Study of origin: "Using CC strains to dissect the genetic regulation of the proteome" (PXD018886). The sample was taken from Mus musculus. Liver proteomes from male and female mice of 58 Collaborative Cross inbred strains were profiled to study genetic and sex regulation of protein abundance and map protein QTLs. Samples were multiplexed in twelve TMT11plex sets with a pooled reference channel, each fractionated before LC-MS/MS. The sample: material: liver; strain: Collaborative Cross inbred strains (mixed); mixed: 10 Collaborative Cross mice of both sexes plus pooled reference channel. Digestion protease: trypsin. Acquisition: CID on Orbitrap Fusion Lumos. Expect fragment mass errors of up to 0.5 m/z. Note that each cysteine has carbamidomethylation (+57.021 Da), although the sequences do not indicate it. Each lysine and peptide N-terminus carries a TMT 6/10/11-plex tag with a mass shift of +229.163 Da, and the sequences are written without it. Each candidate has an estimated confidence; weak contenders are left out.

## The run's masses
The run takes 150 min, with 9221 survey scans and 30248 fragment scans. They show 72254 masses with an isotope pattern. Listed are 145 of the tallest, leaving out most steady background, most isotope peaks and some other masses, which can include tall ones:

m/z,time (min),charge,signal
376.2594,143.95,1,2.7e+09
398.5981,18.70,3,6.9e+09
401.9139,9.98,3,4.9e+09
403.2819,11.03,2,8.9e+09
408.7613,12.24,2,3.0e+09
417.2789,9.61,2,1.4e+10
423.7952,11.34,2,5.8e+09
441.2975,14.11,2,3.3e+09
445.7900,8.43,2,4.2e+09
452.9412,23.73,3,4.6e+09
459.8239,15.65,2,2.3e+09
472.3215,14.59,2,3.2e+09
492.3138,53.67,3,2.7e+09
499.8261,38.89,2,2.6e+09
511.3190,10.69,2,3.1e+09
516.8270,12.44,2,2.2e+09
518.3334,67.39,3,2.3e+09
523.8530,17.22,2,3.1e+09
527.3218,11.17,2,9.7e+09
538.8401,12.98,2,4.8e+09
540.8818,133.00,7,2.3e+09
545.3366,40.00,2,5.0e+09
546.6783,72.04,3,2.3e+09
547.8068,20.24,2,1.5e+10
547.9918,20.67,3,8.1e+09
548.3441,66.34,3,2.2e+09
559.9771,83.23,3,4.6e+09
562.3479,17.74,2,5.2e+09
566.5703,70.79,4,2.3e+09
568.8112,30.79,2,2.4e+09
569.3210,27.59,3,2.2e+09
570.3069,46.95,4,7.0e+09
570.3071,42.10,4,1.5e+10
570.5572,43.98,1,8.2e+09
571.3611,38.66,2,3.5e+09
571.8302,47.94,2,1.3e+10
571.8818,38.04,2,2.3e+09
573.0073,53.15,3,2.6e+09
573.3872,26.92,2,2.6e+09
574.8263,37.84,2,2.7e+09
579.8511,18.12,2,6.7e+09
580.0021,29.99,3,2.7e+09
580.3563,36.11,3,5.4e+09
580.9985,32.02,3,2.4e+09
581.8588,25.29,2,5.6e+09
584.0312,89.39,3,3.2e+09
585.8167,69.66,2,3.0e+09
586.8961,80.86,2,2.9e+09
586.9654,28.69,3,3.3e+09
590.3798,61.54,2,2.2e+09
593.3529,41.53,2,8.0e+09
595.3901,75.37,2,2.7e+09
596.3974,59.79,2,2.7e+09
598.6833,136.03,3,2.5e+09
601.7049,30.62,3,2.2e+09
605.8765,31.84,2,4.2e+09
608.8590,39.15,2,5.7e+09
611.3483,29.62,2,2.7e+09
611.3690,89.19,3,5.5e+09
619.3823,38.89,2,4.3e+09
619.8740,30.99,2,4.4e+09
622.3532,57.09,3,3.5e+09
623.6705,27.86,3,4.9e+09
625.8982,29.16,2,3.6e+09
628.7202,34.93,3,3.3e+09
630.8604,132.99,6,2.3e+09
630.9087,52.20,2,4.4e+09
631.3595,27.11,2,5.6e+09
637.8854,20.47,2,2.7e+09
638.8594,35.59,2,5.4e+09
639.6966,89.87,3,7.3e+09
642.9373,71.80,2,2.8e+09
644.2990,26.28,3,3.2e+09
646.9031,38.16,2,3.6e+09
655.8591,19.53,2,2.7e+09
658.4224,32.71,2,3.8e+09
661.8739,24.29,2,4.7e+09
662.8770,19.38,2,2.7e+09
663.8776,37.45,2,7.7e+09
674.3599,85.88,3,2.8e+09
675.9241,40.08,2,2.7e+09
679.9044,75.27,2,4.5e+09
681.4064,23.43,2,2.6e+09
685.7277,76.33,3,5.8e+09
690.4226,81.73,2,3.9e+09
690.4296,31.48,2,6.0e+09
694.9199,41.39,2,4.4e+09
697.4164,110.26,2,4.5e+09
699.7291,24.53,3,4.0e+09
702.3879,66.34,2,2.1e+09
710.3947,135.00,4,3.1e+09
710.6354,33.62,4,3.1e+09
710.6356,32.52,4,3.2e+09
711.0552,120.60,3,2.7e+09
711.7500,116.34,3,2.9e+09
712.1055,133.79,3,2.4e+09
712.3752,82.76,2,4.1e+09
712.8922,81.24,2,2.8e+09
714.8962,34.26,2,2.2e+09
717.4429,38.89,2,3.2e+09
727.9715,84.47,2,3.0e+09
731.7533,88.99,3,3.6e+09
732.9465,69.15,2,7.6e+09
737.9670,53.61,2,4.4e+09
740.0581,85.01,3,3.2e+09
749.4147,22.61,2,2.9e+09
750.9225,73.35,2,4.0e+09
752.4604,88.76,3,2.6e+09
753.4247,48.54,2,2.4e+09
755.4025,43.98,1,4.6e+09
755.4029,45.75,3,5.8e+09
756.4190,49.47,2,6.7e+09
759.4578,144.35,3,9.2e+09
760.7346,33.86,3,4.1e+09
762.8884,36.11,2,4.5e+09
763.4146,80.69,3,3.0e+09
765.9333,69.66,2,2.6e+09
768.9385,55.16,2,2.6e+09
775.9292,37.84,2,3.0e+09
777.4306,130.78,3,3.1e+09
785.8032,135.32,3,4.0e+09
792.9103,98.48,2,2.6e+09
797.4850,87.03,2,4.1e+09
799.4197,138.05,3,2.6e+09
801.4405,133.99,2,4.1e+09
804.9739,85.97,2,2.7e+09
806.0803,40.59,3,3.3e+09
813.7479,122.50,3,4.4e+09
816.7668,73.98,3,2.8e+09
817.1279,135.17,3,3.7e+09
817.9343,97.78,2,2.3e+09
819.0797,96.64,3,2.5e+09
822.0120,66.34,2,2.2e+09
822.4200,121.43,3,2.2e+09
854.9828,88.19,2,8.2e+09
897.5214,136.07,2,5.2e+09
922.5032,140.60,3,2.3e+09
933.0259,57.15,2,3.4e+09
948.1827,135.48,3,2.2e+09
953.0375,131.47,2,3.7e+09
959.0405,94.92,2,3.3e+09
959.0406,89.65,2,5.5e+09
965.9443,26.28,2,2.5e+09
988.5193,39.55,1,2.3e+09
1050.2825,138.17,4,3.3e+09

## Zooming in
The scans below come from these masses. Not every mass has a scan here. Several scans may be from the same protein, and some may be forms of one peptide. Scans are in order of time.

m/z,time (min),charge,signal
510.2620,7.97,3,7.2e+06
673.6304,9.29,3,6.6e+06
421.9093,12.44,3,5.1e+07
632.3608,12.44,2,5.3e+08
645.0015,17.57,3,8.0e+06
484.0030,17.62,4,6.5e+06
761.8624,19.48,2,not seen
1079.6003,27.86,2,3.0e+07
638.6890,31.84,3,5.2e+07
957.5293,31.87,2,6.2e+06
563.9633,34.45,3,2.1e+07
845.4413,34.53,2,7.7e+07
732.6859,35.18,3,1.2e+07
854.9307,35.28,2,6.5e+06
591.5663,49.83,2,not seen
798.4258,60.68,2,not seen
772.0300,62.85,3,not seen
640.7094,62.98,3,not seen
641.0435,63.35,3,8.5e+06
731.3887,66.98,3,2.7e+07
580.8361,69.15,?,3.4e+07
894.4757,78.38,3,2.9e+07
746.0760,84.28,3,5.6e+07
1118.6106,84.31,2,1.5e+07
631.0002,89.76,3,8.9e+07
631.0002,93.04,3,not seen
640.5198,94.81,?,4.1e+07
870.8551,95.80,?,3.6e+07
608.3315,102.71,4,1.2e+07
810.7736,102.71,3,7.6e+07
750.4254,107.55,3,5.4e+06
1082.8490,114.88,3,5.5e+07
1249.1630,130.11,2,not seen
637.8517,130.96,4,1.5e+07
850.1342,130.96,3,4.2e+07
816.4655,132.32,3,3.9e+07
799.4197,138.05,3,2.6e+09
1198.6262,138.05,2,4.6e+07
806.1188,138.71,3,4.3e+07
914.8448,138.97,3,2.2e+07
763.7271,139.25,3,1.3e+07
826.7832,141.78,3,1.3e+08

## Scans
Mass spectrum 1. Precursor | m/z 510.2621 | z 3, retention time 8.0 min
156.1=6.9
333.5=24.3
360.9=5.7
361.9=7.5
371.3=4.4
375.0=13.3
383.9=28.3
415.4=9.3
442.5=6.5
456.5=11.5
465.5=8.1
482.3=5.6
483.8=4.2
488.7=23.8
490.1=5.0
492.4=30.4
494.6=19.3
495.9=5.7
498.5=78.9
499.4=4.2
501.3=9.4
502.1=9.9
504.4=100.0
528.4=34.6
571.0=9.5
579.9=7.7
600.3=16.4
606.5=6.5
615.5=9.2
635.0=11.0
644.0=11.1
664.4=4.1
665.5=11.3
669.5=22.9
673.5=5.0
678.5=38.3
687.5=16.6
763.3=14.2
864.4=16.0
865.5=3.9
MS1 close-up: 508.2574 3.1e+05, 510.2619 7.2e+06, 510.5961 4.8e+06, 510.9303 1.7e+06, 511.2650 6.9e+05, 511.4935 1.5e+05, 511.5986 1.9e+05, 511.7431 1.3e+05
Labelled peaks: 156.1 [y(1)], 333.5 [b(4)++], 371.3 [y(4)], 383.9 [b(5)++], 415.4 [b(2)], 456.5 [b(6)-H2O++], 465.5 [b(6)++], 482.3 [y(5)-NH3], 492.4 [y(9)-H2O++], 501.3 [y(9)++], 504.4 [prec-H2O+++], 528.4 [b(3)], 571.0 [b(8)-H2O++], 579.9 [b(8)++], 600.3 [y(6)], 606.5 [b(9)-H2O++], 615.5 [b(9)++], 635.0 [b(10)-H2O++], 644.0 [b(10)++], 665.5 [b(4)], 678.5 [b(11)-H2O++], 687.5 [b(11)++], 763.3 [y(7)], 864.4 [y(8)], 865.5 [y(8) 13C]
Ranking:
#1 NAIHTYTQAGSH (prob. 0.99)

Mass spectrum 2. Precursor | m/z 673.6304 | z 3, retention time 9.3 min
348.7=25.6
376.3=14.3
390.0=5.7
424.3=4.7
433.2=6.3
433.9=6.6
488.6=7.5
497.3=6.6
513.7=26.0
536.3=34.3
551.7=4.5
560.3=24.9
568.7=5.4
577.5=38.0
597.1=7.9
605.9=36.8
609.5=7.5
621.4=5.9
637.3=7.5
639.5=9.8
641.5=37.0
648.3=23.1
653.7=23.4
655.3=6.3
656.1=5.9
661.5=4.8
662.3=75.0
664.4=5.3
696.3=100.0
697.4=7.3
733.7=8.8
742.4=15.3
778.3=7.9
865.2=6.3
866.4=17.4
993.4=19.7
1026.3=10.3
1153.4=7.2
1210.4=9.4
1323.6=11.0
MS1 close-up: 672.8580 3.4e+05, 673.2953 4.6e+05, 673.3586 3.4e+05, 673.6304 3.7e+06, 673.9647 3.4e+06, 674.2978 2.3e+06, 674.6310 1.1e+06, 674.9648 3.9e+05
Labelled peaks: 348.7 [y(3)++], 376.3 [y(1)], 433.9 [y(5)++], 497.3 [b(6)++], 513.7 [y(6)++], 536.3 [y(2)], 577.5 [b(7)++], 605.9 [b(8)++], 621.4 [y(8)++], 653.7 [b(9)-H2O++ or b(9)-NH3++], 662.3 [b(9)++], 664.4 [b(3)], 696.3 [y(3)], 697.4 [y(3) 13C], 742.4 [b(10)++], 778.3 [b(4)], 865.2 [b(5)], 866.4 [y(5)], 993.4 [b(6)], 1026.3 [y(6)], 1153.4 [b(7)], 1210.4 [b(8)], 1323.6 [b(9)]
Ranking:
#1 CCNNSQCGICCK (prob. 0.99)

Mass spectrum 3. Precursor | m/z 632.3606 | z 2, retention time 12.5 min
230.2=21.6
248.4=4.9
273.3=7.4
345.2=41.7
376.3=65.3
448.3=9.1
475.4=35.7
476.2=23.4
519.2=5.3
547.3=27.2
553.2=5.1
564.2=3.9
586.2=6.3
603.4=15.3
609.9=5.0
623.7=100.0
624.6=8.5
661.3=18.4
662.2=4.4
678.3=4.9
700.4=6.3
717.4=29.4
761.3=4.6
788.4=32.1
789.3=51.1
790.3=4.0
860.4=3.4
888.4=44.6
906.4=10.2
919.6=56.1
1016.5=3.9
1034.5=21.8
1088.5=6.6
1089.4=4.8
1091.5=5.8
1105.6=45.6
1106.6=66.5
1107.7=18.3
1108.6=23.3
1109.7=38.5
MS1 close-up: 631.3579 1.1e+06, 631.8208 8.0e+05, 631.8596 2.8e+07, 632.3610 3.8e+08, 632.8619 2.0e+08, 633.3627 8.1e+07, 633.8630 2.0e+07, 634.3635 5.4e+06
Labelled peaks: 345.2 [b(1)], 376.3 [y(1)], 448.3 [a(2)], 475.4 [y(2)], 476.2 [b(2)], 519.2 [a(3)], 547.3 [b(3)], 603.4 [y(3)], 623.7 [prec-H2O++], 661.3 [b(4)], 662.2 [b(4) 13C], 700.4 [y(4)-NH3], 717.4 [y(4)], 761.3 [a(5)], 788.4 [y(5)], 789.3 [b(5)], 790.3 [b(5) 13C], 860.4 [a(6)], 888.4 [b(6)], 919.6 [y(6)]
Ranking:
#1 DMANQVK (prob. 0.99)

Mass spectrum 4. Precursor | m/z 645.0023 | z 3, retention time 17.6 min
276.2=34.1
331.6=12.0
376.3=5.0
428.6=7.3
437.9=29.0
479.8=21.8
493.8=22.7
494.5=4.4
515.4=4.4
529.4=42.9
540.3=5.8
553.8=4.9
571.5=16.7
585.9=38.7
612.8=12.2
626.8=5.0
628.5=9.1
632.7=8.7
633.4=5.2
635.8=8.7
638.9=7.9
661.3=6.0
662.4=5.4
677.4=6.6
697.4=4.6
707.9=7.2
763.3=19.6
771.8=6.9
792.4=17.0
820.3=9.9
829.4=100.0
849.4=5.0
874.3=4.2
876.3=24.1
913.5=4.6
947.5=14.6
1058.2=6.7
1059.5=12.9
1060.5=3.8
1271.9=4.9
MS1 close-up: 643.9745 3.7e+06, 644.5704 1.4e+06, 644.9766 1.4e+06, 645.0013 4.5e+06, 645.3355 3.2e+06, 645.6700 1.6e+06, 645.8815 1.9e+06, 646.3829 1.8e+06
Labelled peaks: 276.2 [y(2)], 493.8 [b(7)++], 529.4 [b(8)++], 540.3 [b(3)], 571.5 [y(10)++], 585.9 [b(9)++], 628.5 [y(11)++], 677.4 [b(4)], 697.4 [y(12)++], 707.9 [b(11)++], 763.3 [y(6)], 771.8 [b(12)++], 792.4 [b(5)], 820.3 [b(13)-H2O++], 829.4 [b(13)++], 849.4 [b(6)], 876.3 [y(7)], 947.5 [y(8)]
Ranking:
#1 NPVHN[Deamidated]GHALLMQDTR (prob. 0.98)

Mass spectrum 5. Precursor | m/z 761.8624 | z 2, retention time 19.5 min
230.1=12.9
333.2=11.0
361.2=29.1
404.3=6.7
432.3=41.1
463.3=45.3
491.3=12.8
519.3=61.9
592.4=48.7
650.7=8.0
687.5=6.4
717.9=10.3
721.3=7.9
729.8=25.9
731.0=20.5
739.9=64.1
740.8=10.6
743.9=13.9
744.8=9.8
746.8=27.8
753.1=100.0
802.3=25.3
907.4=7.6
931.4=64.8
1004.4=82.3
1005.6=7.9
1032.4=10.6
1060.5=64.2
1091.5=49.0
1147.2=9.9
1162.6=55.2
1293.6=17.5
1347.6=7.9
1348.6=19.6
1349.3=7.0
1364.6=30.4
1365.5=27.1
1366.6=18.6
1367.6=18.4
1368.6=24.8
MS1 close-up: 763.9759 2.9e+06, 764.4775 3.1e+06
Labelled peaks: 333.2 [a(1)], 361.2 [b(1)], 404.3 [a(2)], 432.3 [b(2)], 463.3 [y(4)], 491.3 [a(3)], 519.3 [b(3)], 592.4 [y(5)], 721.3 [y(6)], 753.1 [prec-H2O++], 802.3 [b(5)], 907.4 [y(7)], 931.4 [b(6)], 1004.4 [y(8)], 1060.5 [b(7)], 1091.5 [y(9)], 1162.6 [y(10)], 1348.6 [b(10)]
Ranking:
#1 MASPWEESSNR (prob. 0.99)

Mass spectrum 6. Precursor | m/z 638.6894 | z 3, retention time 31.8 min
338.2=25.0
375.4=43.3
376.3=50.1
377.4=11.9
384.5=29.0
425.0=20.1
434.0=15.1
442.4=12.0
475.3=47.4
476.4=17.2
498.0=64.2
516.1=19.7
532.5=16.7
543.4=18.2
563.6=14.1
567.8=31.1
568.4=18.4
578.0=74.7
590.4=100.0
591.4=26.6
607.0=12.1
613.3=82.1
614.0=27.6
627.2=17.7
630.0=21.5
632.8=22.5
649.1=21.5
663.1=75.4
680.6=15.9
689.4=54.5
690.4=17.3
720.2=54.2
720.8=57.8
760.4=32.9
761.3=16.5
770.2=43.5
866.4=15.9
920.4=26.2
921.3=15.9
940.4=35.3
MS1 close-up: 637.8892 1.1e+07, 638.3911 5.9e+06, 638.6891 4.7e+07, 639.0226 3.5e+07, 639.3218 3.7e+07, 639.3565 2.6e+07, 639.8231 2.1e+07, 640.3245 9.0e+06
Labelled peaks: 376.3 [y(1)], 377.4 [y(1) 13C], 384.5 [b(5)++], 434.0 [b(6)++], 475.3 [y(2)], 476.4 [y(2) 13C], 498.0 [b(7)++], 543.4 [b(3)], 578.0 [b(8)++], 590.4 [y(3)], 591.4 [y(3) 13C], 613.3 [b(9)++], 632.8 [prec-H2O+++], 663.1 [b(10)++], 689.4 [y(4)], 690.4 [y(4) 13C], 720.8 [b(11)++], 760.4 [y(5)], 761.3 [y(5) 13C], 770.2 [b(12)++], 866.4 [b(6)], 920.4 [y(6)], 921.3 [y(6) 13C]
Ranking:
#1 ALEHSVQCAVDVK (prob. 0.99)

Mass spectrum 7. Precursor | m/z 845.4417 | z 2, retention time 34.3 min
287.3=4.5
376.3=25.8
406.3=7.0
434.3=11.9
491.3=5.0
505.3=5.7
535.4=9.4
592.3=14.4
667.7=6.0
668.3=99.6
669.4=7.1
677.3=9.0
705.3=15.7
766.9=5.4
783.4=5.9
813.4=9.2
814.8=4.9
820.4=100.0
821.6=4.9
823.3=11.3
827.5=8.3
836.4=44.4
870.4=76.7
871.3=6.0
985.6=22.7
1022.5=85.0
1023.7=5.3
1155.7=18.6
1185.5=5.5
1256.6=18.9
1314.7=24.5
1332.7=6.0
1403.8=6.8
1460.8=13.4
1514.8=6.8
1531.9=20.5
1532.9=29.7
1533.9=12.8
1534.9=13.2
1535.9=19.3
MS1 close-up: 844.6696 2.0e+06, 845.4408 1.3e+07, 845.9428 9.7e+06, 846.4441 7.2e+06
Labelled peaks: 287.3 [b(1)], 376.3 [y(1)], 406.3 [a(2)], 434.3 [b(2)], 505.3 [y(2)], 535.4 [b(3)], 592.3 [b(4)], 668.3 [y(3)], 669.4 [y(3) 13C], 677.3 [a(5)], 705.3 [b(5)], 783.4 [y(4)], 820.4 [b(6)], 821.6 [b(6) 13C], 836.4 [prec-H2O++], 870.4 [y(5)], 871.3 [y(5) 13C], 985.6 [y(6)], 1022.5 [b(8)], 1155.7 [y(8)], 1185.5 [b(9)], 1256.6 [y(9)], 1314.7 [b(10)], 1403.8 [y(10)]
Ranking:
#1 GFTGIDSDYEK (prob. 0.99)

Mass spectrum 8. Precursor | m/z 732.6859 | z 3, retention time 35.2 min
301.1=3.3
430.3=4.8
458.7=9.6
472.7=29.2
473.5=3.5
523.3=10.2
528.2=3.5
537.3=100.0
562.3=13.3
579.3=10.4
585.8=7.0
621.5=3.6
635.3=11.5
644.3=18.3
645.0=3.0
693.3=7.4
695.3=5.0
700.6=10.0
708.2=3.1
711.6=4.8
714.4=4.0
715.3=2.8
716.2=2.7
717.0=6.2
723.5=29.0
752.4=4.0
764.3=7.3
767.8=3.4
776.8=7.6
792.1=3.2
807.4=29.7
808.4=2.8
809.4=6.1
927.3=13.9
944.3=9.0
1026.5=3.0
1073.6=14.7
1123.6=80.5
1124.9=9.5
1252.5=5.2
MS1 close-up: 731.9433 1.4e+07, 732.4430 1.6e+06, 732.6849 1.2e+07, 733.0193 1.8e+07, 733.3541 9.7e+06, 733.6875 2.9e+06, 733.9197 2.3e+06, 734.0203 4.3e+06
Labelled peaks: 472.7 [b(6)++], 537.3 [b(7)++], 562.3 [y(9)++], 579.3 [y(4)], 585.8 [b(8)++], 635.3 [b(9)++], 644.3 [b(4)], 693.3 [y(5)], 695.3 [y(11)++], 717.0 [b(10)++], 752.4 [b(11)++], 764.3 [y(6)], 767.8 [y(12)-H2O++], 776.8 [y(12)++], 807.4 [b(5)], 808.4 [b(5) 13C], 809.4 [b(12)++], 927.3 [y(7)], 944.3 [b(6)], 1026.5 [y(8)], 1073.6 [b(7)], 1123.6 [y(9)], 1252.5 [y(10)]
Ranking:
#1 SPTEYHEPVYANPFCR (prob. 0.99)

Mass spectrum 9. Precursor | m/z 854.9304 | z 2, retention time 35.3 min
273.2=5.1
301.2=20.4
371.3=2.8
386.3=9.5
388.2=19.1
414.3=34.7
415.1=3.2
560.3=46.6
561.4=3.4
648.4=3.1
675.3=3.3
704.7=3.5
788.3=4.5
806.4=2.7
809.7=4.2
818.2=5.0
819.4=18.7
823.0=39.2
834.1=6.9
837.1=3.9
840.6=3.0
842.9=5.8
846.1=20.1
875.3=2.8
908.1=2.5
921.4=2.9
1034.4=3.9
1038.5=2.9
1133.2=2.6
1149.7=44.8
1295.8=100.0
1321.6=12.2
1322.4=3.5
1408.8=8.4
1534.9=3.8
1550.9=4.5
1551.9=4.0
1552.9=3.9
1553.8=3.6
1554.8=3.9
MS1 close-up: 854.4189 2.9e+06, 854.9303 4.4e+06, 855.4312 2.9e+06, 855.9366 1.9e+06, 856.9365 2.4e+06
Labelled peaks: 273.2 [a(1)], 301.2 [b(1)], 371.3 [y(3)-NH3], 386.3 [a(2)], 388.2 [y(3)], 414.3 [b(2)], 415.1 [b(2) 13C], 560.3 [y(5)], 561.4 [y(5) 13C], 648.4 [y(11)++], 675.3 [y(6)], 704.7 [y(12)++], 788.3 [y(7)], 806.4 [a(5)], 846.1 [prec-H2O++], 875.3 [y(8)], 921.4 [b(6)], 1034.4 [b(7)], 1038.5 [y(9)], 1149.7 [b(8)], 1295.8 [y(11)], 1321.6 [b(10)], 1322.4 [b(10) 13C], 1408.8 [y(12)], 1534.9 [b(12)]
Ranking:
#1 AIPCYSLDGDNVR (prob. 0.99)

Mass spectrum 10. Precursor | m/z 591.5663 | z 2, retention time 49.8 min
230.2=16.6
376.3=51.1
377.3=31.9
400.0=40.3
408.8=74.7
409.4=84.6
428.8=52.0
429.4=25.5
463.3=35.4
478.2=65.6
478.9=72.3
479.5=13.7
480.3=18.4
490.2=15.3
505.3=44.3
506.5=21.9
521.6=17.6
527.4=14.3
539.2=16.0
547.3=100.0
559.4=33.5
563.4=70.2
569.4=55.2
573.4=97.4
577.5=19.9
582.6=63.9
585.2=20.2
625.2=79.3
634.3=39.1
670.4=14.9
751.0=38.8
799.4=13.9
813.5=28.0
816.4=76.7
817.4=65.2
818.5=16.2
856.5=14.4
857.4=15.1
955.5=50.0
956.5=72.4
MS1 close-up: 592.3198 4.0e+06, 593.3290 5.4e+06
Labelled peaks: no ion series assigned
Ranking: unidentified

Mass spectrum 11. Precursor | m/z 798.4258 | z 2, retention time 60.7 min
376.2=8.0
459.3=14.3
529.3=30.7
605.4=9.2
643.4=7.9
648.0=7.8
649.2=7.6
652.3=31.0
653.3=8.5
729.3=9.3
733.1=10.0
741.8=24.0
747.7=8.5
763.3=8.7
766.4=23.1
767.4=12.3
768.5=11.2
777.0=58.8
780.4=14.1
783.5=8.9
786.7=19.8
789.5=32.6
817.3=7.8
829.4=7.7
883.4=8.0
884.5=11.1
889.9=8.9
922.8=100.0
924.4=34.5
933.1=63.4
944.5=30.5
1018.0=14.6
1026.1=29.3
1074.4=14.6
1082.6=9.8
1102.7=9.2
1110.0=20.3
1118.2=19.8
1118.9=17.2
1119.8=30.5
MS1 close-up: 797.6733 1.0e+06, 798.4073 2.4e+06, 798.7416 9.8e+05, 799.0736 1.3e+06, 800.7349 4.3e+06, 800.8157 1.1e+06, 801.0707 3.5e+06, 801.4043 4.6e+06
Labelled peaks: 376.2 [y(1)], 459.3 [b(2)], 643.4 [b(4)], 652.3 [y(3)], 653.3 [y(3) 13C], 789.5 [prec-H2O++], 829.4 [b(5)], 944.5 [b(6)], 1074.4 [b(7)-NH3]
Ranking:
#1 NDIAWN[Deamidated]FEK (prob. 0.98)

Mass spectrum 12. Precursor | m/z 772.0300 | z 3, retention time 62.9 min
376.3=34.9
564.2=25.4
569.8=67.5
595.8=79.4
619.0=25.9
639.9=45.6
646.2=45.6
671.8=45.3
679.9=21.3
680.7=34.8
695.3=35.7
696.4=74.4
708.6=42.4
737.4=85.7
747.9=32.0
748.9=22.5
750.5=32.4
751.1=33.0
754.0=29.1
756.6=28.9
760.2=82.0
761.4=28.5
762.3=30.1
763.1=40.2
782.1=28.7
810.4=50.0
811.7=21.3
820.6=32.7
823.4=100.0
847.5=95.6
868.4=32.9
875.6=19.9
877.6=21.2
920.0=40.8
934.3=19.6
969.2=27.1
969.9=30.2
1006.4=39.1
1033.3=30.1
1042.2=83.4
Labelled peaks: 564.2 [y(5)], 646.2 [b(10)++], 695.3 [y(6)], 810.4 [b(14)++], 823.4 [y(8)], 1006.4 [b(17)++], 1042.2 [b(18)++]
Ranking:
#1 CQGSGEDNLTSLGAMNFAGR (prob. 0.60)

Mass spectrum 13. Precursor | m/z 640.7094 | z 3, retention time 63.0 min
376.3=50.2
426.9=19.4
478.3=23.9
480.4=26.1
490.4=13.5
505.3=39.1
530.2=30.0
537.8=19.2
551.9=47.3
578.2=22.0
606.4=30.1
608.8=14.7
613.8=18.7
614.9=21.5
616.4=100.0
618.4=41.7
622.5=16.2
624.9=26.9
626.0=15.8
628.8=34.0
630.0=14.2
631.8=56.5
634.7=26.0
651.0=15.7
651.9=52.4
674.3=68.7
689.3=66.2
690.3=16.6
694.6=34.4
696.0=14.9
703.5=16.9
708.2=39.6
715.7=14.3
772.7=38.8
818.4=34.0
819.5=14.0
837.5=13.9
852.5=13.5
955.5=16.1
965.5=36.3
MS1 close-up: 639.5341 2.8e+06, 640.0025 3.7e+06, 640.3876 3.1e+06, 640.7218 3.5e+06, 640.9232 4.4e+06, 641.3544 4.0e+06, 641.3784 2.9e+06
Labelled peaks: 376.3 [y(1)], 426.9 [b(5)++], 478.3 [y(6)++], 480.4 [b(2)], 505.3 [y(2)], 551.9 [b(7)++], 608.8 [y(8)++], 616.4 [b(8)++], 618.4 [y(3)], 634.7 [prec-H2O+++], 651.9 [b(9)++], 689.3 [y(4)], 690.3 [y(4) 13C], 708.2 [b(10)++], 772.7 [b(11)++], 818.4 [y(5)], 819.5 [y(5) 13C], 852.5 [b(5)], 955.5 [y(6)], 965.5 [b(6)]
Ranking:
#1 HIPQFLHEALEK (prob. 0.99)

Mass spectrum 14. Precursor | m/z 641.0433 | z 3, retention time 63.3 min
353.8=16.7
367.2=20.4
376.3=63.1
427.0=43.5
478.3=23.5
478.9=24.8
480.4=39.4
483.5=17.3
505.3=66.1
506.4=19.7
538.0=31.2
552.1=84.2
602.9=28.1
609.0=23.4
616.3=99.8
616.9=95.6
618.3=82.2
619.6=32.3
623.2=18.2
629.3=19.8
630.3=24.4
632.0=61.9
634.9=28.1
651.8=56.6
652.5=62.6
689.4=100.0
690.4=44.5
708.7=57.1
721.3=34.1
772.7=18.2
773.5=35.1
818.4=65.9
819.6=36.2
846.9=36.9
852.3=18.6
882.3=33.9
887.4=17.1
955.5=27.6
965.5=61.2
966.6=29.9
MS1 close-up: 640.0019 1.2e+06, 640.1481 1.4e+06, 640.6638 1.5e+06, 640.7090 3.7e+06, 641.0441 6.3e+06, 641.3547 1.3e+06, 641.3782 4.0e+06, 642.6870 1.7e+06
Labelled peaks: 367.2 [b(1)], 376.3 [y(1)], 427.0 [b(5)++], 478.3 [y(6)++], 480.4 [b(2)], 483.5 [b(6)++], 505.3 [y(2)], 506.4 [y(2) 13C], 552.1 [b(7)++], 616.3 [b(8)++], 618.3 [y(3)], 634.9 [prec-H2O+++], 651.8 [b(9)++], 689.4 [y(4)], 690.4 [y(4) 13C], 708.7 [b(10)++], 721.3 [y(10)++], 772.7 [b(11)++], 818.4 [y(5)], 819.6 [y(5) 13C], 955.5 [y(6)], 965.5 [b(6)], 966.6 [b(6) 13C]
Ranking:
#1 HIPQFLHEALEK as its M+1 isotope (prob. 0.99)

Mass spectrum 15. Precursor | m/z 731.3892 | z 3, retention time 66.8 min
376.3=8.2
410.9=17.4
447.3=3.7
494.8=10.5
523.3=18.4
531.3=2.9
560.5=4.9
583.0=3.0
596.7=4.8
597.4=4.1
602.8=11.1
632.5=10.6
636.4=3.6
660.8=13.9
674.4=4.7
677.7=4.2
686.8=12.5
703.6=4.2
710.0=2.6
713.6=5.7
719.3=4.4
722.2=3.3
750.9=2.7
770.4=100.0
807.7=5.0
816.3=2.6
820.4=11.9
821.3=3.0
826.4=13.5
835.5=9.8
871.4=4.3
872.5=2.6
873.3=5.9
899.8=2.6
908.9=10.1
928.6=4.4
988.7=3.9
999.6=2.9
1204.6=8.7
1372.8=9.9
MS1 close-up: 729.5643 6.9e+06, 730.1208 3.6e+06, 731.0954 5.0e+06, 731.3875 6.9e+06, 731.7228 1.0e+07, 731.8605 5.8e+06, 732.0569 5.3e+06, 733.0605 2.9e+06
Labelled peaks: 376.3 [y(1)], 410.9 [y(5)++], 494.8 [y(7)++], 523.3 [y(2)], 602.8 [b(9)++], 636.4 [y(3)], 686.8 [b(11)++], 820.4 [y(5)], 821.3 [y(5) 13C], 826.4 [y(13)++ or b(14)-H2O++], 835.5 [b(14)++], 908.9 [b(15)++ or y(15)-H2O++], 988.7 [y(7)], 1204.6 [b(9)], 1372.8 [b(11)]
Ranking:
#1 QLASEEDDSPAPSLFK (prob. 0.90)

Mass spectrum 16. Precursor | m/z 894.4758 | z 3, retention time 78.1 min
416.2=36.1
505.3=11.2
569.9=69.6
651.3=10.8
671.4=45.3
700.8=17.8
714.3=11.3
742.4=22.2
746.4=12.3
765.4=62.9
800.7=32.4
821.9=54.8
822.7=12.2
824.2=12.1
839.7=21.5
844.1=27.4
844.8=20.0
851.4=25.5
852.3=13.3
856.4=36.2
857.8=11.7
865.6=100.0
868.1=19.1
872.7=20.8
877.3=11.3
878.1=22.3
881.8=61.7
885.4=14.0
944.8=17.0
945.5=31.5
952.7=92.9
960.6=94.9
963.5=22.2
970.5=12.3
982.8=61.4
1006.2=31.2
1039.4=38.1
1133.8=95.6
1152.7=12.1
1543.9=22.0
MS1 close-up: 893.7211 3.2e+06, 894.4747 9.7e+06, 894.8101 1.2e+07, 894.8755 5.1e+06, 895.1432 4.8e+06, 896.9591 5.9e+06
Labelled peaks: 416.2 [b(2)], 569.9 [b(9)++], 651.3 [b(10)++], 671.4 [y(6)], 700.8 [b(11)++], 742.4 [y(7)], 765.4 [b(12)++], 821.9 [b(13)++], 856.4 [b(14)-H2O++], 865.6 [b(14)++], 952.7 [y(9)], 970.5 [b(16)++], 1006.2 [b(17)++], 1039.4 [y(10)], 1133.8 [y(21)++], 1152.7 [y(11)], 1543.9 [y(14)]
Ranking:
#1 ADGPRPSLDYVELSPLAPSSPQR (prob. 0.90)

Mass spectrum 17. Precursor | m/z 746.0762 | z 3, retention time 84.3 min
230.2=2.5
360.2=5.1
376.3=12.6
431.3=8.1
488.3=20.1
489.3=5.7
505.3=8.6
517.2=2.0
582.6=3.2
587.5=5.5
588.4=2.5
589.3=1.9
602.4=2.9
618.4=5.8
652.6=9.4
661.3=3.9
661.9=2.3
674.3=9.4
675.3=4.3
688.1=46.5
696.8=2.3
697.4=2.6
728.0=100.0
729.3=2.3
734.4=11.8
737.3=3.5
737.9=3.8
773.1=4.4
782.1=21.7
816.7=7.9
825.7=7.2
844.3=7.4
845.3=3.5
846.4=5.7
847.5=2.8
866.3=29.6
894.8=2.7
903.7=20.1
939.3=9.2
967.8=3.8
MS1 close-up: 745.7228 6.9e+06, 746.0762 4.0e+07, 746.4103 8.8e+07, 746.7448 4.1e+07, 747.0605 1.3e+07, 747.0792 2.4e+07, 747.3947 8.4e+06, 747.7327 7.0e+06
Labelled peaks: 360.2 [y(3)], 431.3 [y(4)], 488.3 [y(5)], 489.3 [y(5) 13C], 587.5 [y(6)], 588.4 [y(6) 13C], 652.6 [y(14)++ or b(10)-H2O++], 661.3 [b(10)++], 674.3 [y(7)], 675.3 [y(7) 13C], 688.1 [b(11)-H2O++], 773.1 [b(13)-H2O++], 782.1 [b(13)++], 844.3 [y(9)], 845.3 [y(9) 13C], 846.4 [b(5)], 847.5 [b(5) 13C], 866.3 [b(15)-H2O++], 903.7 [b(16)++], 939.3 [b(17)++], 967.8 [b(18)++]
Ranking:
#1 VLQLYSETGTAVASVGAGQR (prob. 0.90)

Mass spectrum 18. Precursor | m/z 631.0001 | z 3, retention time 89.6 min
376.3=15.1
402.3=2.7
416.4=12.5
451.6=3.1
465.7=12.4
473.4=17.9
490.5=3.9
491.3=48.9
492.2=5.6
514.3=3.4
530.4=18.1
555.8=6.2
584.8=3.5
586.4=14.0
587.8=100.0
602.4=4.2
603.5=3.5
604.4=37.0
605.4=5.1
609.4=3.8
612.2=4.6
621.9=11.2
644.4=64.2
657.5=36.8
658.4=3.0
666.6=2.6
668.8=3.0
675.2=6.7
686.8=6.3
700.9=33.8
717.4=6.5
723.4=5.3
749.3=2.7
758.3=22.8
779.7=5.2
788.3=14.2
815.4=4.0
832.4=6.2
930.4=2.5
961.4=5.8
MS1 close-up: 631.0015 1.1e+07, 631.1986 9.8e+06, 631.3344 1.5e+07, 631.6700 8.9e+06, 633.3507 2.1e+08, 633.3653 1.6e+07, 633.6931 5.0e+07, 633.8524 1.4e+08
Labelled peaks: 376.3 [y(1)], 416.4 [b(4)++], 465.7 [b(5)++], 491.3 [y(2)], 492.2 [y(2) 13C], 530.4 [b(6)++], 586.4 [y(3)-H2O], 587.8 [b(7)++], 604.4 [y(3)], 605.4 [y(3) 13C], 644.4 [b(8)++], 700.9 [b(9)++], 717.4 [y(4)], 758.3 [b(10)++], 832.4 [y(5)], 930.4 [b(5)], 961.4 [y(6)]
Ranking:
#1 MHM[Oxidation]WVEDLLDK (prob. 0.65)
#2 M[Oxidation]HMWVEDLLDK (prob. 0.30)
The site of the modification is ambiguous.

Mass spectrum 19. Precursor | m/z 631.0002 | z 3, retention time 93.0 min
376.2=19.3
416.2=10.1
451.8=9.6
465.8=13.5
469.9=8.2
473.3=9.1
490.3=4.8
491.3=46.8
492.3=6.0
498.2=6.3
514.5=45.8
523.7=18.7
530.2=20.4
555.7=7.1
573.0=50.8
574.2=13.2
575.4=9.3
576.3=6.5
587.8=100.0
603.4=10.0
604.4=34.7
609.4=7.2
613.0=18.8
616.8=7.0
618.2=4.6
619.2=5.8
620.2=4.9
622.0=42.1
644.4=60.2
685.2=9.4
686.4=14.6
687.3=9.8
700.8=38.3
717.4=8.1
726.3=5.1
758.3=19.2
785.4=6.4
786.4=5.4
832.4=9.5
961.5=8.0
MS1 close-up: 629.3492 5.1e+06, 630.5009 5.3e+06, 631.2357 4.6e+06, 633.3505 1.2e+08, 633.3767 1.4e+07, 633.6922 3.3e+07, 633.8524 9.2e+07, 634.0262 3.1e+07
Labelled peaks: 376.2 [y(1)], 416.2 [b(4)++], 465.8 [b(5)++], 473.3 [y(2)-H2O], 491.3 [y(2)], 492.3 [y(2) 13C], 498.2 [b(2)], 530.2 [b(6)++], 587.8 [b(7)++], 604.4 [y(3)], 644.4 [b(8)++], 700.8 [b(9)++], 717.4 [y(4)], 758.3 [b(10)++], 832.4 [y(5)], 961.5 [y(6)]
Ranking:
#1 MHM[Oxidation]WVEDLLDK (prob. 0.90)
#2 M[Oxidation]HMWVEDLLDK (prob. 0.05)
The site of the modification is ambiguous.

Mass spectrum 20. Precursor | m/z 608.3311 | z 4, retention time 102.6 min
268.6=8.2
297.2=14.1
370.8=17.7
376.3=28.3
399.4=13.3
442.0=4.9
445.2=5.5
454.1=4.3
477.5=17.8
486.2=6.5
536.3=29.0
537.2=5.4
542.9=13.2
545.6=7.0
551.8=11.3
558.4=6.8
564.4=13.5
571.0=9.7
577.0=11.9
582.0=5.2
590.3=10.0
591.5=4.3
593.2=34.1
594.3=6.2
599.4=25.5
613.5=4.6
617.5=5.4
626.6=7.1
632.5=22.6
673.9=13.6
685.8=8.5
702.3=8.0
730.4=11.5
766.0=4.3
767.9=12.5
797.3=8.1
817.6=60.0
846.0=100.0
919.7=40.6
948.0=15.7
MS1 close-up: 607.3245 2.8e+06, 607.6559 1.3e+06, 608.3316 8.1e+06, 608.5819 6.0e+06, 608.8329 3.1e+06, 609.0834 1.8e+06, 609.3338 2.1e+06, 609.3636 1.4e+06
Labelled peaks: 268.6 [y(2)++], 297.2 [y(3)++], 370.8 [y(4)++], 376.3 [y(1)], 399.4 [y(5)++], 536.3 [y(2)], 537.2 [y(2) 13C], 542.9 [b(9)++], 577.0 [y(14)+++], 582.0 [y(8)++], 593.2 [y(3)], 594.3 [y(3) 13C], 599.4 [b(10)++], 617.5 [y(9)++], 673.9 [y(10)++], 702.3 [b(5)], 730.4 [y(11)++], 766.0 [y(12)++], 767.9 [b(13)++], 797.3 [y(5)], 817.6 [b(14)++], 846.0 [b(15)++], 919.7 [b(16)++], 948.0 [b(17)++]
Ranking:
#1 AICAGPTALLAHEVGFGCK (prob. 0.99)

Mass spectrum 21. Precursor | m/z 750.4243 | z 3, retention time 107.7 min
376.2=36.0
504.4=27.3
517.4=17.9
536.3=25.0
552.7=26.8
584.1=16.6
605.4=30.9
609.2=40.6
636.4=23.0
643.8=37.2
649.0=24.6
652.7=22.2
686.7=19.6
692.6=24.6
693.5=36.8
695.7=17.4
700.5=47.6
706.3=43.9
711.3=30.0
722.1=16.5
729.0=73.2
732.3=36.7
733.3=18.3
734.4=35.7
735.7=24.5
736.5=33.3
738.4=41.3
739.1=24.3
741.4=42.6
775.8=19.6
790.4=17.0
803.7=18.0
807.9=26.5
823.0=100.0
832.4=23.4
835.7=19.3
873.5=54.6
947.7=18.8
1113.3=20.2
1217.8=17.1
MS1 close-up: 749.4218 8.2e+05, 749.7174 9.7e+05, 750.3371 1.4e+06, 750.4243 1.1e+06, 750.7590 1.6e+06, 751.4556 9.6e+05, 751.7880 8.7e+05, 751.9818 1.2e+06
Labelled peaks: 376.2 [y(1)], 504.4 [y(2)], 552.7 [b(8)++], 605.4 [y(3)], 609.2 [y(9)++ or b(9)++], 643.8 [b(10)-H2O++], 652.7 [b(10)++], 700.5 [b(11)-H2O++ or y(4)-H2O], 734.4 [b(4)], 823.0 [b(13)++], 832.4 [y(5)], 873.5 [b(14)++]
Ranking:
#1 QDTCSIVAISLNITQK (prob. 0.90)

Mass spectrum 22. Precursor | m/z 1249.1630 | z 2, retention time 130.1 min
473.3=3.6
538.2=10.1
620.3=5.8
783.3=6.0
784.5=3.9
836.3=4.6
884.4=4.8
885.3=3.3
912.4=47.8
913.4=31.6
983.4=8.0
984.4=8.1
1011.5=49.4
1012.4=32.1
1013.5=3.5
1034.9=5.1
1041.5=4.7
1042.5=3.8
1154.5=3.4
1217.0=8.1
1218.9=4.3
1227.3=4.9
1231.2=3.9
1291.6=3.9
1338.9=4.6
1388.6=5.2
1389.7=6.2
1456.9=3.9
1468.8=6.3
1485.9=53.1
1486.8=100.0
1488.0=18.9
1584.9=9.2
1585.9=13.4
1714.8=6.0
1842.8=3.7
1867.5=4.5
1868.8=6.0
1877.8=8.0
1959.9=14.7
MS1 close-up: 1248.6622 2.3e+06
Labelled peaks: 473.3 [b(3)], 538.2 [y(4)], 620.3 [b(4)], 783.3 [b(5)], 784.5 [b(5) 13C], 884.4 [a(6)], 912.4 [b(6)], 913.4 [b(6) 13C], 983.4 [a(7)], 1011.5 [b(7)], 1012.4 [b(7) 13C], 1041.5 [y(9)], 1042.5 [y(9) 13C], 1154.5 [y(10)], 1291.6 [y(11)], 1388.6 [y(12)], 1468.8 [y(13)-NH3], 1485.9 [y(13)], 1584.9 [y(14)]
Ranking:
#1 GVSFYEVPPHLFAVADTVYR as its M+1 isotope (prob. 0.99)

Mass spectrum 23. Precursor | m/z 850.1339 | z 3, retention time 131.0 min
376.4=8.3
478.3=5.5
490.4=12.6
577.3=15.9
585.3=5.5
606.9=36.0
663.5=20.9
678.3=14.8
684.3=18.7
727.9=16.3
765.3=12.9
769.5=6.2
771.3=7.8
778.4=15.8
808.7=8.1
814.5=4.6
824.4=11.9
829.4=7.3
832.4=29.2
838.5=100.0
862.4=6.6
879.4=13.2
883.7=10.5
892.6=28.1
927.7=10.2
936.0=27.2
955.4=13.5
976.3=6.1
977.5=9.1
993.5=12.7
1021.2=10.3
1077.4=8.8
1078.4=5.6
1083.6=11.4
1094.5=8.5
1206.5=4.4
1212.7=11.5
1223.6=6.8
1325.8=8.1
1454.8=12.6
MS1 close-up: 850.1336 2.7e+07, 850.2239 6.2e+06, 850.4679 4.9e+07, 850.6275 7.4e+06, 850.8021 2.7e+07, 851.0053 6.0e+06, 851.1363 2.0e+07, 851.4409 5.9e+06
Labelled peaks: 376.4 [y(1)], 478.3 [b(7)++], 490.4 [y(2)], 577.3 [y(3)], 585.3 [b(3)], 606.9 [b(9)++], 663.5 [b(10)++], 678.3 [y(4)], 684.3 [b(4)], 727.9 [b(11)++], 765.3 [y(5)], 769.5 [b(12)-H2O++], 771.3 [b(5)], 778.4 [b(12)++], 814.5 [a(6)], 824.4 [b(6)-H2O], 862.4 [y(6)-NH3], 879.4 [y(6)], 883.7 [b(14)-H2O++], 892.6 [b(14)++], 936.0 [b(15)++], 955.4 [b(7)], 976.3 [y(7)-NH3], 977.5 [b(16)-H2O++], 993.5 [y(7)], 1021.2 [b(17)-H2O++], 1077.4 [y(8)-NH3], 1078.4 [y(8)-NH3 13C], 1083.6 [b(8)], 1094.5 [y(8)], 1206.5 [y(9)-NH3], 1212.7 [b(9)], 1223.6 [y(9)], 1325.8 [b(10)], 1454.8 [b(11)]
Ranking:
#1 ELLVSALQELETNNSTSNK (prob. 0.99)

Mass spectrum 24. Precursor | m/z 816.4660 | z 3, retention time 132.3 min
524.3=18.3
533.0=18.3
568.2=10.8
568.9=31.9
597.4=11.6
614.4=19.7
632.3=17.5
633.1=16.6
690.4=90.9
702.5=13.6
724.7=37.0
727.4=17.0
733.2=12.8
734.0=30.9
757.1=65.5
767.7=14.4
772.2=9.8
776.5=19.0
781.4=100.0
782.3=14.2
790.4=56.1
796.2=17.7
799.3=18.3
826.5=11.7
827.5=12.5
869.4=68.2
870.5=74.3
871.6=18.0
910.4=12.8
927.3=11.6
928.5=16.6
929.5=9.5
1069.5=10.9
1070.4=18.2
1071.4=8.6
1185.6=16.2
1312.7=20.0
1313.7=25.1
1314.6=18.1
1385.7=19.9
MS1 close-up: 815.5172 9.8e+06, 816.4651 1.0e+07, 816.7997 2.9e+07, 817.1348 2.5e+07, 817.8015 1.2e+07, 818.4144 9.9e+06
Labelled peaks: 533.0 [b(8)++], 614.4 [b(4)], 632.3 [b(11)++], 727.4 [b(5)], 733.2 [b(13)++], 772.2 [y(7)], 790.4 [b(14)++], 826.5 [b(6)], 869.4 [y(8)], 927.3 [b(7)], 1069.5 [y(10)], 1312.7 [y(13)]
Ranking:
#1 VDAVLVTHAGADSLPGLNSLLR (prob. 0.99)

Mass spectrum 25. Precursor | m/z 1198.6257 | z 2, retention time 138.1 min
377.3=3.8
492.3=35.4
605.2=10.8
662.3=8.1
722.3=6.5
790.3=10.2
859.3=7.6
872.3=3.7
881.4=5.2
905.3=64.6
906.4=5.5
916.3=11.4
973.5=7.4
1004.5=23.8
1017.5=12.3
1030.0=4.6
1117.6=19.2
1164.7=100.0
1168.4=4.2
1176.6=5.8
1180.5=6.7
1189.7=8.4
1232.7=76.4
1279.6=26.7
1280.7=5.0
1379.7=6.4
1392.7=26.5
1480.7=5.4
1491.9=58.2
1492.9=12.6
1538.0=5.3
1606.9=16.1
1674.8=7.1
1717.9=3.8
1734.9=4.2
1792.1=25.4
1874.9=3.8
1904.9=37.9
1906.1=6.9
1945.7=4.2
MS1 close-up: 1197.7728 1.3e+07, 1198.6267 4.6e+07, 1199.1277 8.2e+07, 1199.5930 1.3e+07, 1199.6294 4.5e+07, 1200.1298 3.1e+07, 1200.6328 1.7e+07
Labelled peaks: 377.3 [b(1)], 492.3 [b(2)], 605.2 [b(3)], 662.3 [b(4)], 722.3 [y(6)], 790.3 [b(5)], 859.3 [y(7)], 881.4 [b(14)++], 905.3 [b(6)], 906.4 [b(6) 13C], 916.3 [y(8)], 973.5 [b(16)++], 1004.5 [b(7)], 1017.5 [y(9)], 1030.0 [b(17)++], 1117.6 [b(8)], 1164.7 [y(10)], 1189.7 [prec-H2O++], 1232.7 [b(9)], 1279.6 [y(11)], 1280.7 [y(11) 13C], 1379.7 [b(10)], 1392.7 [y(12)], 1480.7 [b(11)], 1491.9 [y(13)], 1492.9 [y(13) 13C], 1538.0 [b(12)], 1606.9 [y(14)], 1674.8 [b(13)], 1717.9 [y(15)-NH3], 1734.9 [y(15)], 1792.1 [y(16)], 1874.9 [b(15)], 1904.9 [y(17)], 1906.1 [y(17) 13C], 1945.7 [b(16)]
Ranking:
#1 FDLGQDVIDFTGHSLALYR (prob. 0.99)

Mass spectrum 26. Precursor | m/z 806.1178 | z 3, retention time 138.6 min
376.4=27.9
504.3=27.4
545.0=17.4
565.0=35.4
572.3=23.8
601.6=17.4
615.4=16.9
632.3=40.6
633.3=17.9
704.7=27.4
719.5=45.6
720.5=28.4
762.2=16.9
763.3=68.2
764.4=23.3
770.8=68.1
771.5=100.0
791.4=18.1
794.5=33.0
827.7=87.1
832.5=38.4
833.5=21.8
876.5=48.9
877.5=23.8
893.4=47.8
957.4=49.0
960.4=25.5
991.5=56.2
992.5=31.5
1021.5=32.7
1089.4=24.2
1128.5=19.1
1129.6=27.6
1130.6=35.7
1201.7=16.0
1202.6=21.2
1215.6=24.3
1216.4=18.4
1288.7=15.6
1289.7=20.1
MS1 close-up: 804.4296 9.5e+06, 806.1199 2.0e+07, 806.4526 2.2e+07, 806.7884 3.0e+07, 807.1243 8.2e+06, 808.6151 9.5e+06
Labelled peaks: 376.4 [y(1)], 504.3 [y(2)], 545.0 [b(7)++], 565.0 [y(7)++], 572.3 [b(3)], 601.6 [b(8)++], 615.4 [y(3)-NH3], 632.3 [y(3)], 633.3 [y(3) 13C], 719.5 [b(4)], 763.3 [y(4)], 764.4 [y(4) 13C], 770.8 [b(11)++], 827.7 [b(12)++], 832.5 [b(5)], 833.5 [b(5) 13C], 876.5 [y(5)], 877.5 [y(5) 13C], 893.4 [b(13)++], 957.4 [b(14)++], 960.4 [b(6)], 991.5 [y(6)], 992.5 [y(6) 13C], 1021.5 [b(15)++], 1128.5 [y(7)], 1201.7 [b(8)], 1215.6 [y(8)], 1288.7 [b(9)]
Ranking:
#1 TLQFIQQLSHDLMQQK (prob. 0.99)

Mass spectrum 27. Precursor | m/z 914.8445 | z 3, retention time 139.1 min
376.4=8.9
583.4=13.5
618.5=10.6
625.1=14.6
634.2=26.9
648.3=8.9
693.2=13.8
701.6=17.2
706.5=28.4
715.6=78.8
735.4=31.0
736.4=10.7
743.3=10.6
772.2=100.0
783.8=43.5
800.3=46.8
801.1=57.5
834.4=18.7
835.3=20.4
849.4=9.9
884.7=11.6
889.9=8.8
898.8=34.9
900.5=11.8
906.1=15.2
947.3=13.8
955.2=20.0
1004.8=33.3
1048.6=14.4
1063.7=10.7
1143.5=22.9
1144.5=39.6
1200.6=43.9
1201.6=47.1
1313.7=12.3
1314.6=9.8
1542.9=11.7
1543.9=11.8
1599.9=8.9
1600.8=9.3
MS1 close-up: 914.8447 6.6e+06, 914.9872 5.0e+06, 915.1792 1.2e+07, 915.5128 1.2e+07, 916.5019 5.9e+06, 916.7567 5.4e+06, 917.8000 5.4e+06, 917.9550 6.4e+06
Labelled peaks: 583.4 [b(7)++], 634.2 [b(8)++ or a(3)], 648.3 [y(5)], 715.6 [b(9)++], 735.4 [y(6)], 736.4 [y(6) 13C], 772.2 [b(10)++], 800.3 [b(11)++], 834.4 [y(7)], 849.4 [b(12)++], 889.9 [b(13)-NH3++ or b(13)-H2O++], 898.8 [b(13)++], 955.2 [b(14)++], 1004.8 [b(15)++], 1143.5 [y(10)], 1200.6 [y(11)], 1313.7 [y(12)], 1314.6 [y(12) 13C], 1542.9 [b(10)], 1543.9 [b(10) 13C], 1599.9 [b(11)], 1600.8 [b(11) 13C]
Ranking:
#1 FRENLIYTYIGPVLVSVNPYR (prob. 0.99)

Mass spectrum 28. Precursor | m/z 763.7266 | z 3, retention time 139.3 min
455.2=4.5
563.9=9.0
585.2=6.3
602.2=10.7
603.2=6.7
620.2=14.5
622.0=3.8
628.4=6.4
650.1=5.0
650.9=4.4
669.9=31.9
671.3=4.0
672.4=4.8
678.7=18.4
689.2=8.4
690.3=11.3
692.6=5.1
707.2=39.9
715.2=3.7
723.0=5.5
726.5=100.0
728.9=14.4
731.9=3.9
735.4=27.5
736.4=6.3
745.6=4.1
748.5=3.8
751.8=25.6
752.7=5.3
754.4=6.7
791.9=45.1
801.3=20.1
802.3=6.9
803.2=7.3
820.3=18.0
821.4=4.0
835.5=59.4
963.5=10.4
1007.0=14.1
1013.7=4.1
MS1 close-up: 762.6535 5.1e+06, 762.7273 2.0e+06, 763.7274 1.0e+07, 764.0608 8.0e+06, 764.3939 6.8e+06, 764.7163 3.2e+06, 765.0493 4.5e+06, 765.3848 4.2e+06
Labelled peaks: 563.9 [b(8)++], 602.2 [y(6)-H2O], 620.2 [y(6)], 628.4 [b(9)++], 669.9 [b(10)-H2O++], 672.4 [b(4)], 678.7 [b(10)++], 689.2 [y(7)-H2O], 690.3 [y(7)-NH3], 707.2 [y(7)], 726.5 [b(11)-H2O++], 735.4 [b(11)++], 791.9 [b(12)++], 801.3 [b(5)], 820.3 [y(8)], 821.4 [y(8) 13C], 835.5 [b(13)++], 963.5 [b(15)++], 1007.0 [b(16)++]
Ranking:
#1 TIDIEPDIETLLSQQSGNS (prob. 0.90)

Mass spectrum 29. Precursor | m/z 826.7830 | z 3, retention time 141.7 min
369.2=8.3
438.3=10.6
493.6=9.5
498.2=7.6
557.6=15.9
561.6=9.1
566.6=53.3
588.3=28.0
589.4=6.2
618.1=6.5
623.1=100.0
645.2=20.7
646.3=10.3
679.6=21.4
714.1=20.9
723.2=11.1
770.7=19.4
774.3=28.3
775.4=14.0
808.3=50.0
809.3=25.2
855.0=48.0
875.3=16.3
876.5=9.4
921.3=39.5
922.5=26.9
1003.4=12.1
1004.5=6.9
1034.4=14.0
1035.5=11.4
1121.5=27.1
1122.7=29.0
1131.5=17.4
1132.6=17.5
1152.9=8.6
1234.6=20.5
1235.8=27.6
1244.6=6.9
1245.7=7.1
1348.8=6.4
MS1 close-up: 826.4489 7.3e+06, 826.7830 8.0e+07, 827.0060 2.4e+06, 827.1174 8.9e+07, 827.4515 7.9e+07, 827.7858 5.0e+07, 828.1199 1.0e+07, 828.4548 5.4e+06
Labelled peaks: 369.2 [y(3)], 438.3 [b(6)++], 498.2 [y(4)], 561.6 [y(9)++], 588.3 [b(4)], 589.4 [b(4) 13C], 618.1 [y(10)++], 623.1 [b(9)++], 645.2 [y(5)], 646.3 [y(5) 13C], 679.6 [b(10)++], 774.3 [b(5)], 775.4 [b(5) 13C], 808.3 [y(6)], 809.3 [y(6) 13C], 875.3 [b(6)], 876.5 [b(6) 13C], 921.3 [y(7)], 922.5 [y(7) 13C], 1003.4 [b(7)], 1004.5 [b(7) 13C], 1034.4 [y(8)], 1035.5 [y(8) 13C], 1121.5 [y(9)], 1131.5 [b(8)], 1152.9 [b(18)++], 1234.6 [y(10)], 1244.6 [b(9)]
Ranking:
#1 SGTIWTQQILSLIYFEGHR (prob. 0.99)

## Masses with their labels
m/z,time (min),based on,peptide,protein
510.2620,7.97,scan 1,NAIHTYTQAGSH,Cat
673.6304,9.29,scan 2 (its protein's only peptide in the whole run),CCNNSQCGICCK,Hamp (rests on one peptide)
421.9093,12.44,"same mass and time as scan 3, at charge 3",DMANQVK,Park7
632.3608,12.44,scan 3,DMANQVK,Park7
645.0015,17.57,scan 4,NPVHN[Deamidated]GHALLMQDTR,Papss2
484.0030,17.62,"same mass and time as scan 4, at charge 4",NPVHN[Deamidated]GHALLMQDTR,Papss2
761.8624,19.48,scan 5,MASPWEESSNR,Palmd
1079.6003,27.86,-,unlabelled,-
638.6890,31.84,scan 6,ALEHSVQCAVDVK,Cat
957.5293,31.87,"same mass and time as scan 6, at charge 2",ALEHSVQCAVDVK,Cat
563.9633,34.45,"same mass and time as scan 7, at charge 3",GFTGIDSDYEK,Papss2
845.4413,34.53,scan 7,GFTGIDSDYEK,Papss2
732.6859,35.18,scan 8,SPTEYHEPVYANPFCR,Palmd
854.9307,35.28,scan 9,AIPCYSLDGDNVR,Papss2
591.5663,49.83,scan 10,unlabelled,-
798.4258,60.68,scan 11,NDIAWN[Deamidated]FEK,Gpx1
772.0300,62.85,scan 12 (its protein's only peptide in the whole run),CQGSGEDNLTSLGAMNFAGR (uncertain),"Nr3c1, if the peptide is right (rests on one peptide)"
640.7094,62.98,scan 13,HIPQFLHEALEK,Gtf3c4
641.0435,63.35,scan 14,HIPQFLHEALEK as its M+1 isotope,Gtf3c4
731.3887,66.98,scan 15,QLASEEDDSPAPSLFK,Cog1
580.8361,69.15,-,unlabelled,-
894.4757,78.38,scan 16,ADGPRPSLDYVELSPLAPSSPQR,Triobp
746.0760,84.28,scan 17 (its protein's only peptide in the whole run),VLQLYSETGTAVASVGAGQR,Aars2 (rests on one peptide)
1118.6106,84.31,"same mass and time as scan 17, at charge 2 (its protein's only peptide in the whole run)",VLQLYSETGTAVASVGAGQR,Aars2 (rests on one peptide)
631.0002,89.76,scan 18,MHM[Oxidation]WVEDLLDK (site uncertain),Pcyox1
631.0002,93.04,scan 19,MHM[Oxidation]WVEDLLDK (site uncertain),Pcyox1
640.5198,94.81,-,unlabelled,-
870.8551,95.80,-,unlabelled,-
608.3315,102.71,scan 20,AICAGPTALLAHEVGFGCK,Park7
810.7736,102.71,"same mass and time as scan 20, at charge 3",AICAGPTALLAHEVGFGCK,Park7
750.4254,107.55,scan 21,QDTCSIVAISLNITQK,Cpsf1
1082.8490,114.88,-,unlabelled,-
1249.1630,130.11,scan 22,GVSFYEVPPHLFAVADTVYR as its M+1 isotope,Myo1c
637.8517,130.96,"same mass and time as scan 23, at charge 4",ELLVSALQELETNNSTSNK,Cog1
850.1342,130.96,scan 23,ELLVSALQELETNNSTSNK,Cog1
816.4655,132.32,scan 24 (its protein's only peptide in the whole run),VDAVLVTHAGADSLPGLNSLLR,Map1s (rests on one peptide)
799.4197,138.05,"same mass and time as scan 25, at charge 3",FDLGQDVIDFTGHSLALYR,Gdi2
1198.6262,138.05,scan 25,FDLGQDVIDFTGHSLALYR,Gdi2
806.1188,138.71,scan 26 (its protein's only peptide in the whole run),TLQFIQQLSHDLMQQK,Zzef1 (rests on one peptide)
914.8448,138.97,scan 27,FRENLIYTYIGPVLVSVNPYR,Myo1c
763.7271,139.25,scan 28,TIDIEPDIETLLSQQSGNS,Gpx1
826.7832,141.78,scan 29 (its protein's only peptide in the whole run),SGTIWTQQILSLIYFEGHR,Sult3a1 (rests on one peptide)

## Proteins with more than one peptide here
- Scans 1 and 6: 2 peptides of Catalase (Cat, P24270). These scans cover residues 418-430 and 507-518 of its 527 residues.
- Scans 3 and 20: 2 peptides of Parkinson disease protein 7 homolog (Park7, Q99LX0). These scans cover residues 104-122 and 176-182 of its 189 residues.
- Scans 4, 7 and 9: 3 peptides of Bifunctional 3'-phosphoadenosine 5'-phosphosulfate synthase 2 (Papss2, O88428). These scans cover residues 71-83, 175-185 and 418-432 of its 621 residues.
- Scans 5 and 8: 2 peptides of Palmdelphin (Palmd, Q9JHU2). These scans cover residues 252-267 and 347-357 of its 551 residues.
- Scans 11 and 28: 2 peptides of Glutathione peroxidase 1 (Gpx1, P11352). These scans cover residues 156-164 and 183-201 of its 201 residues.
- Scans 15 and 23: 2 peptides of Conserved oligomeric Golgi complex subunit 1 (Cog1, Q9Z160). These scans cover residues 442-460 and 956-971 of its 980 residues.
- Scans 22 and 27: 2 peptides of Unconventional myosin-Ic (Myo1c, Q9WTI7). These scans cover residues 71-91 and 106-125 of its 1063 residues.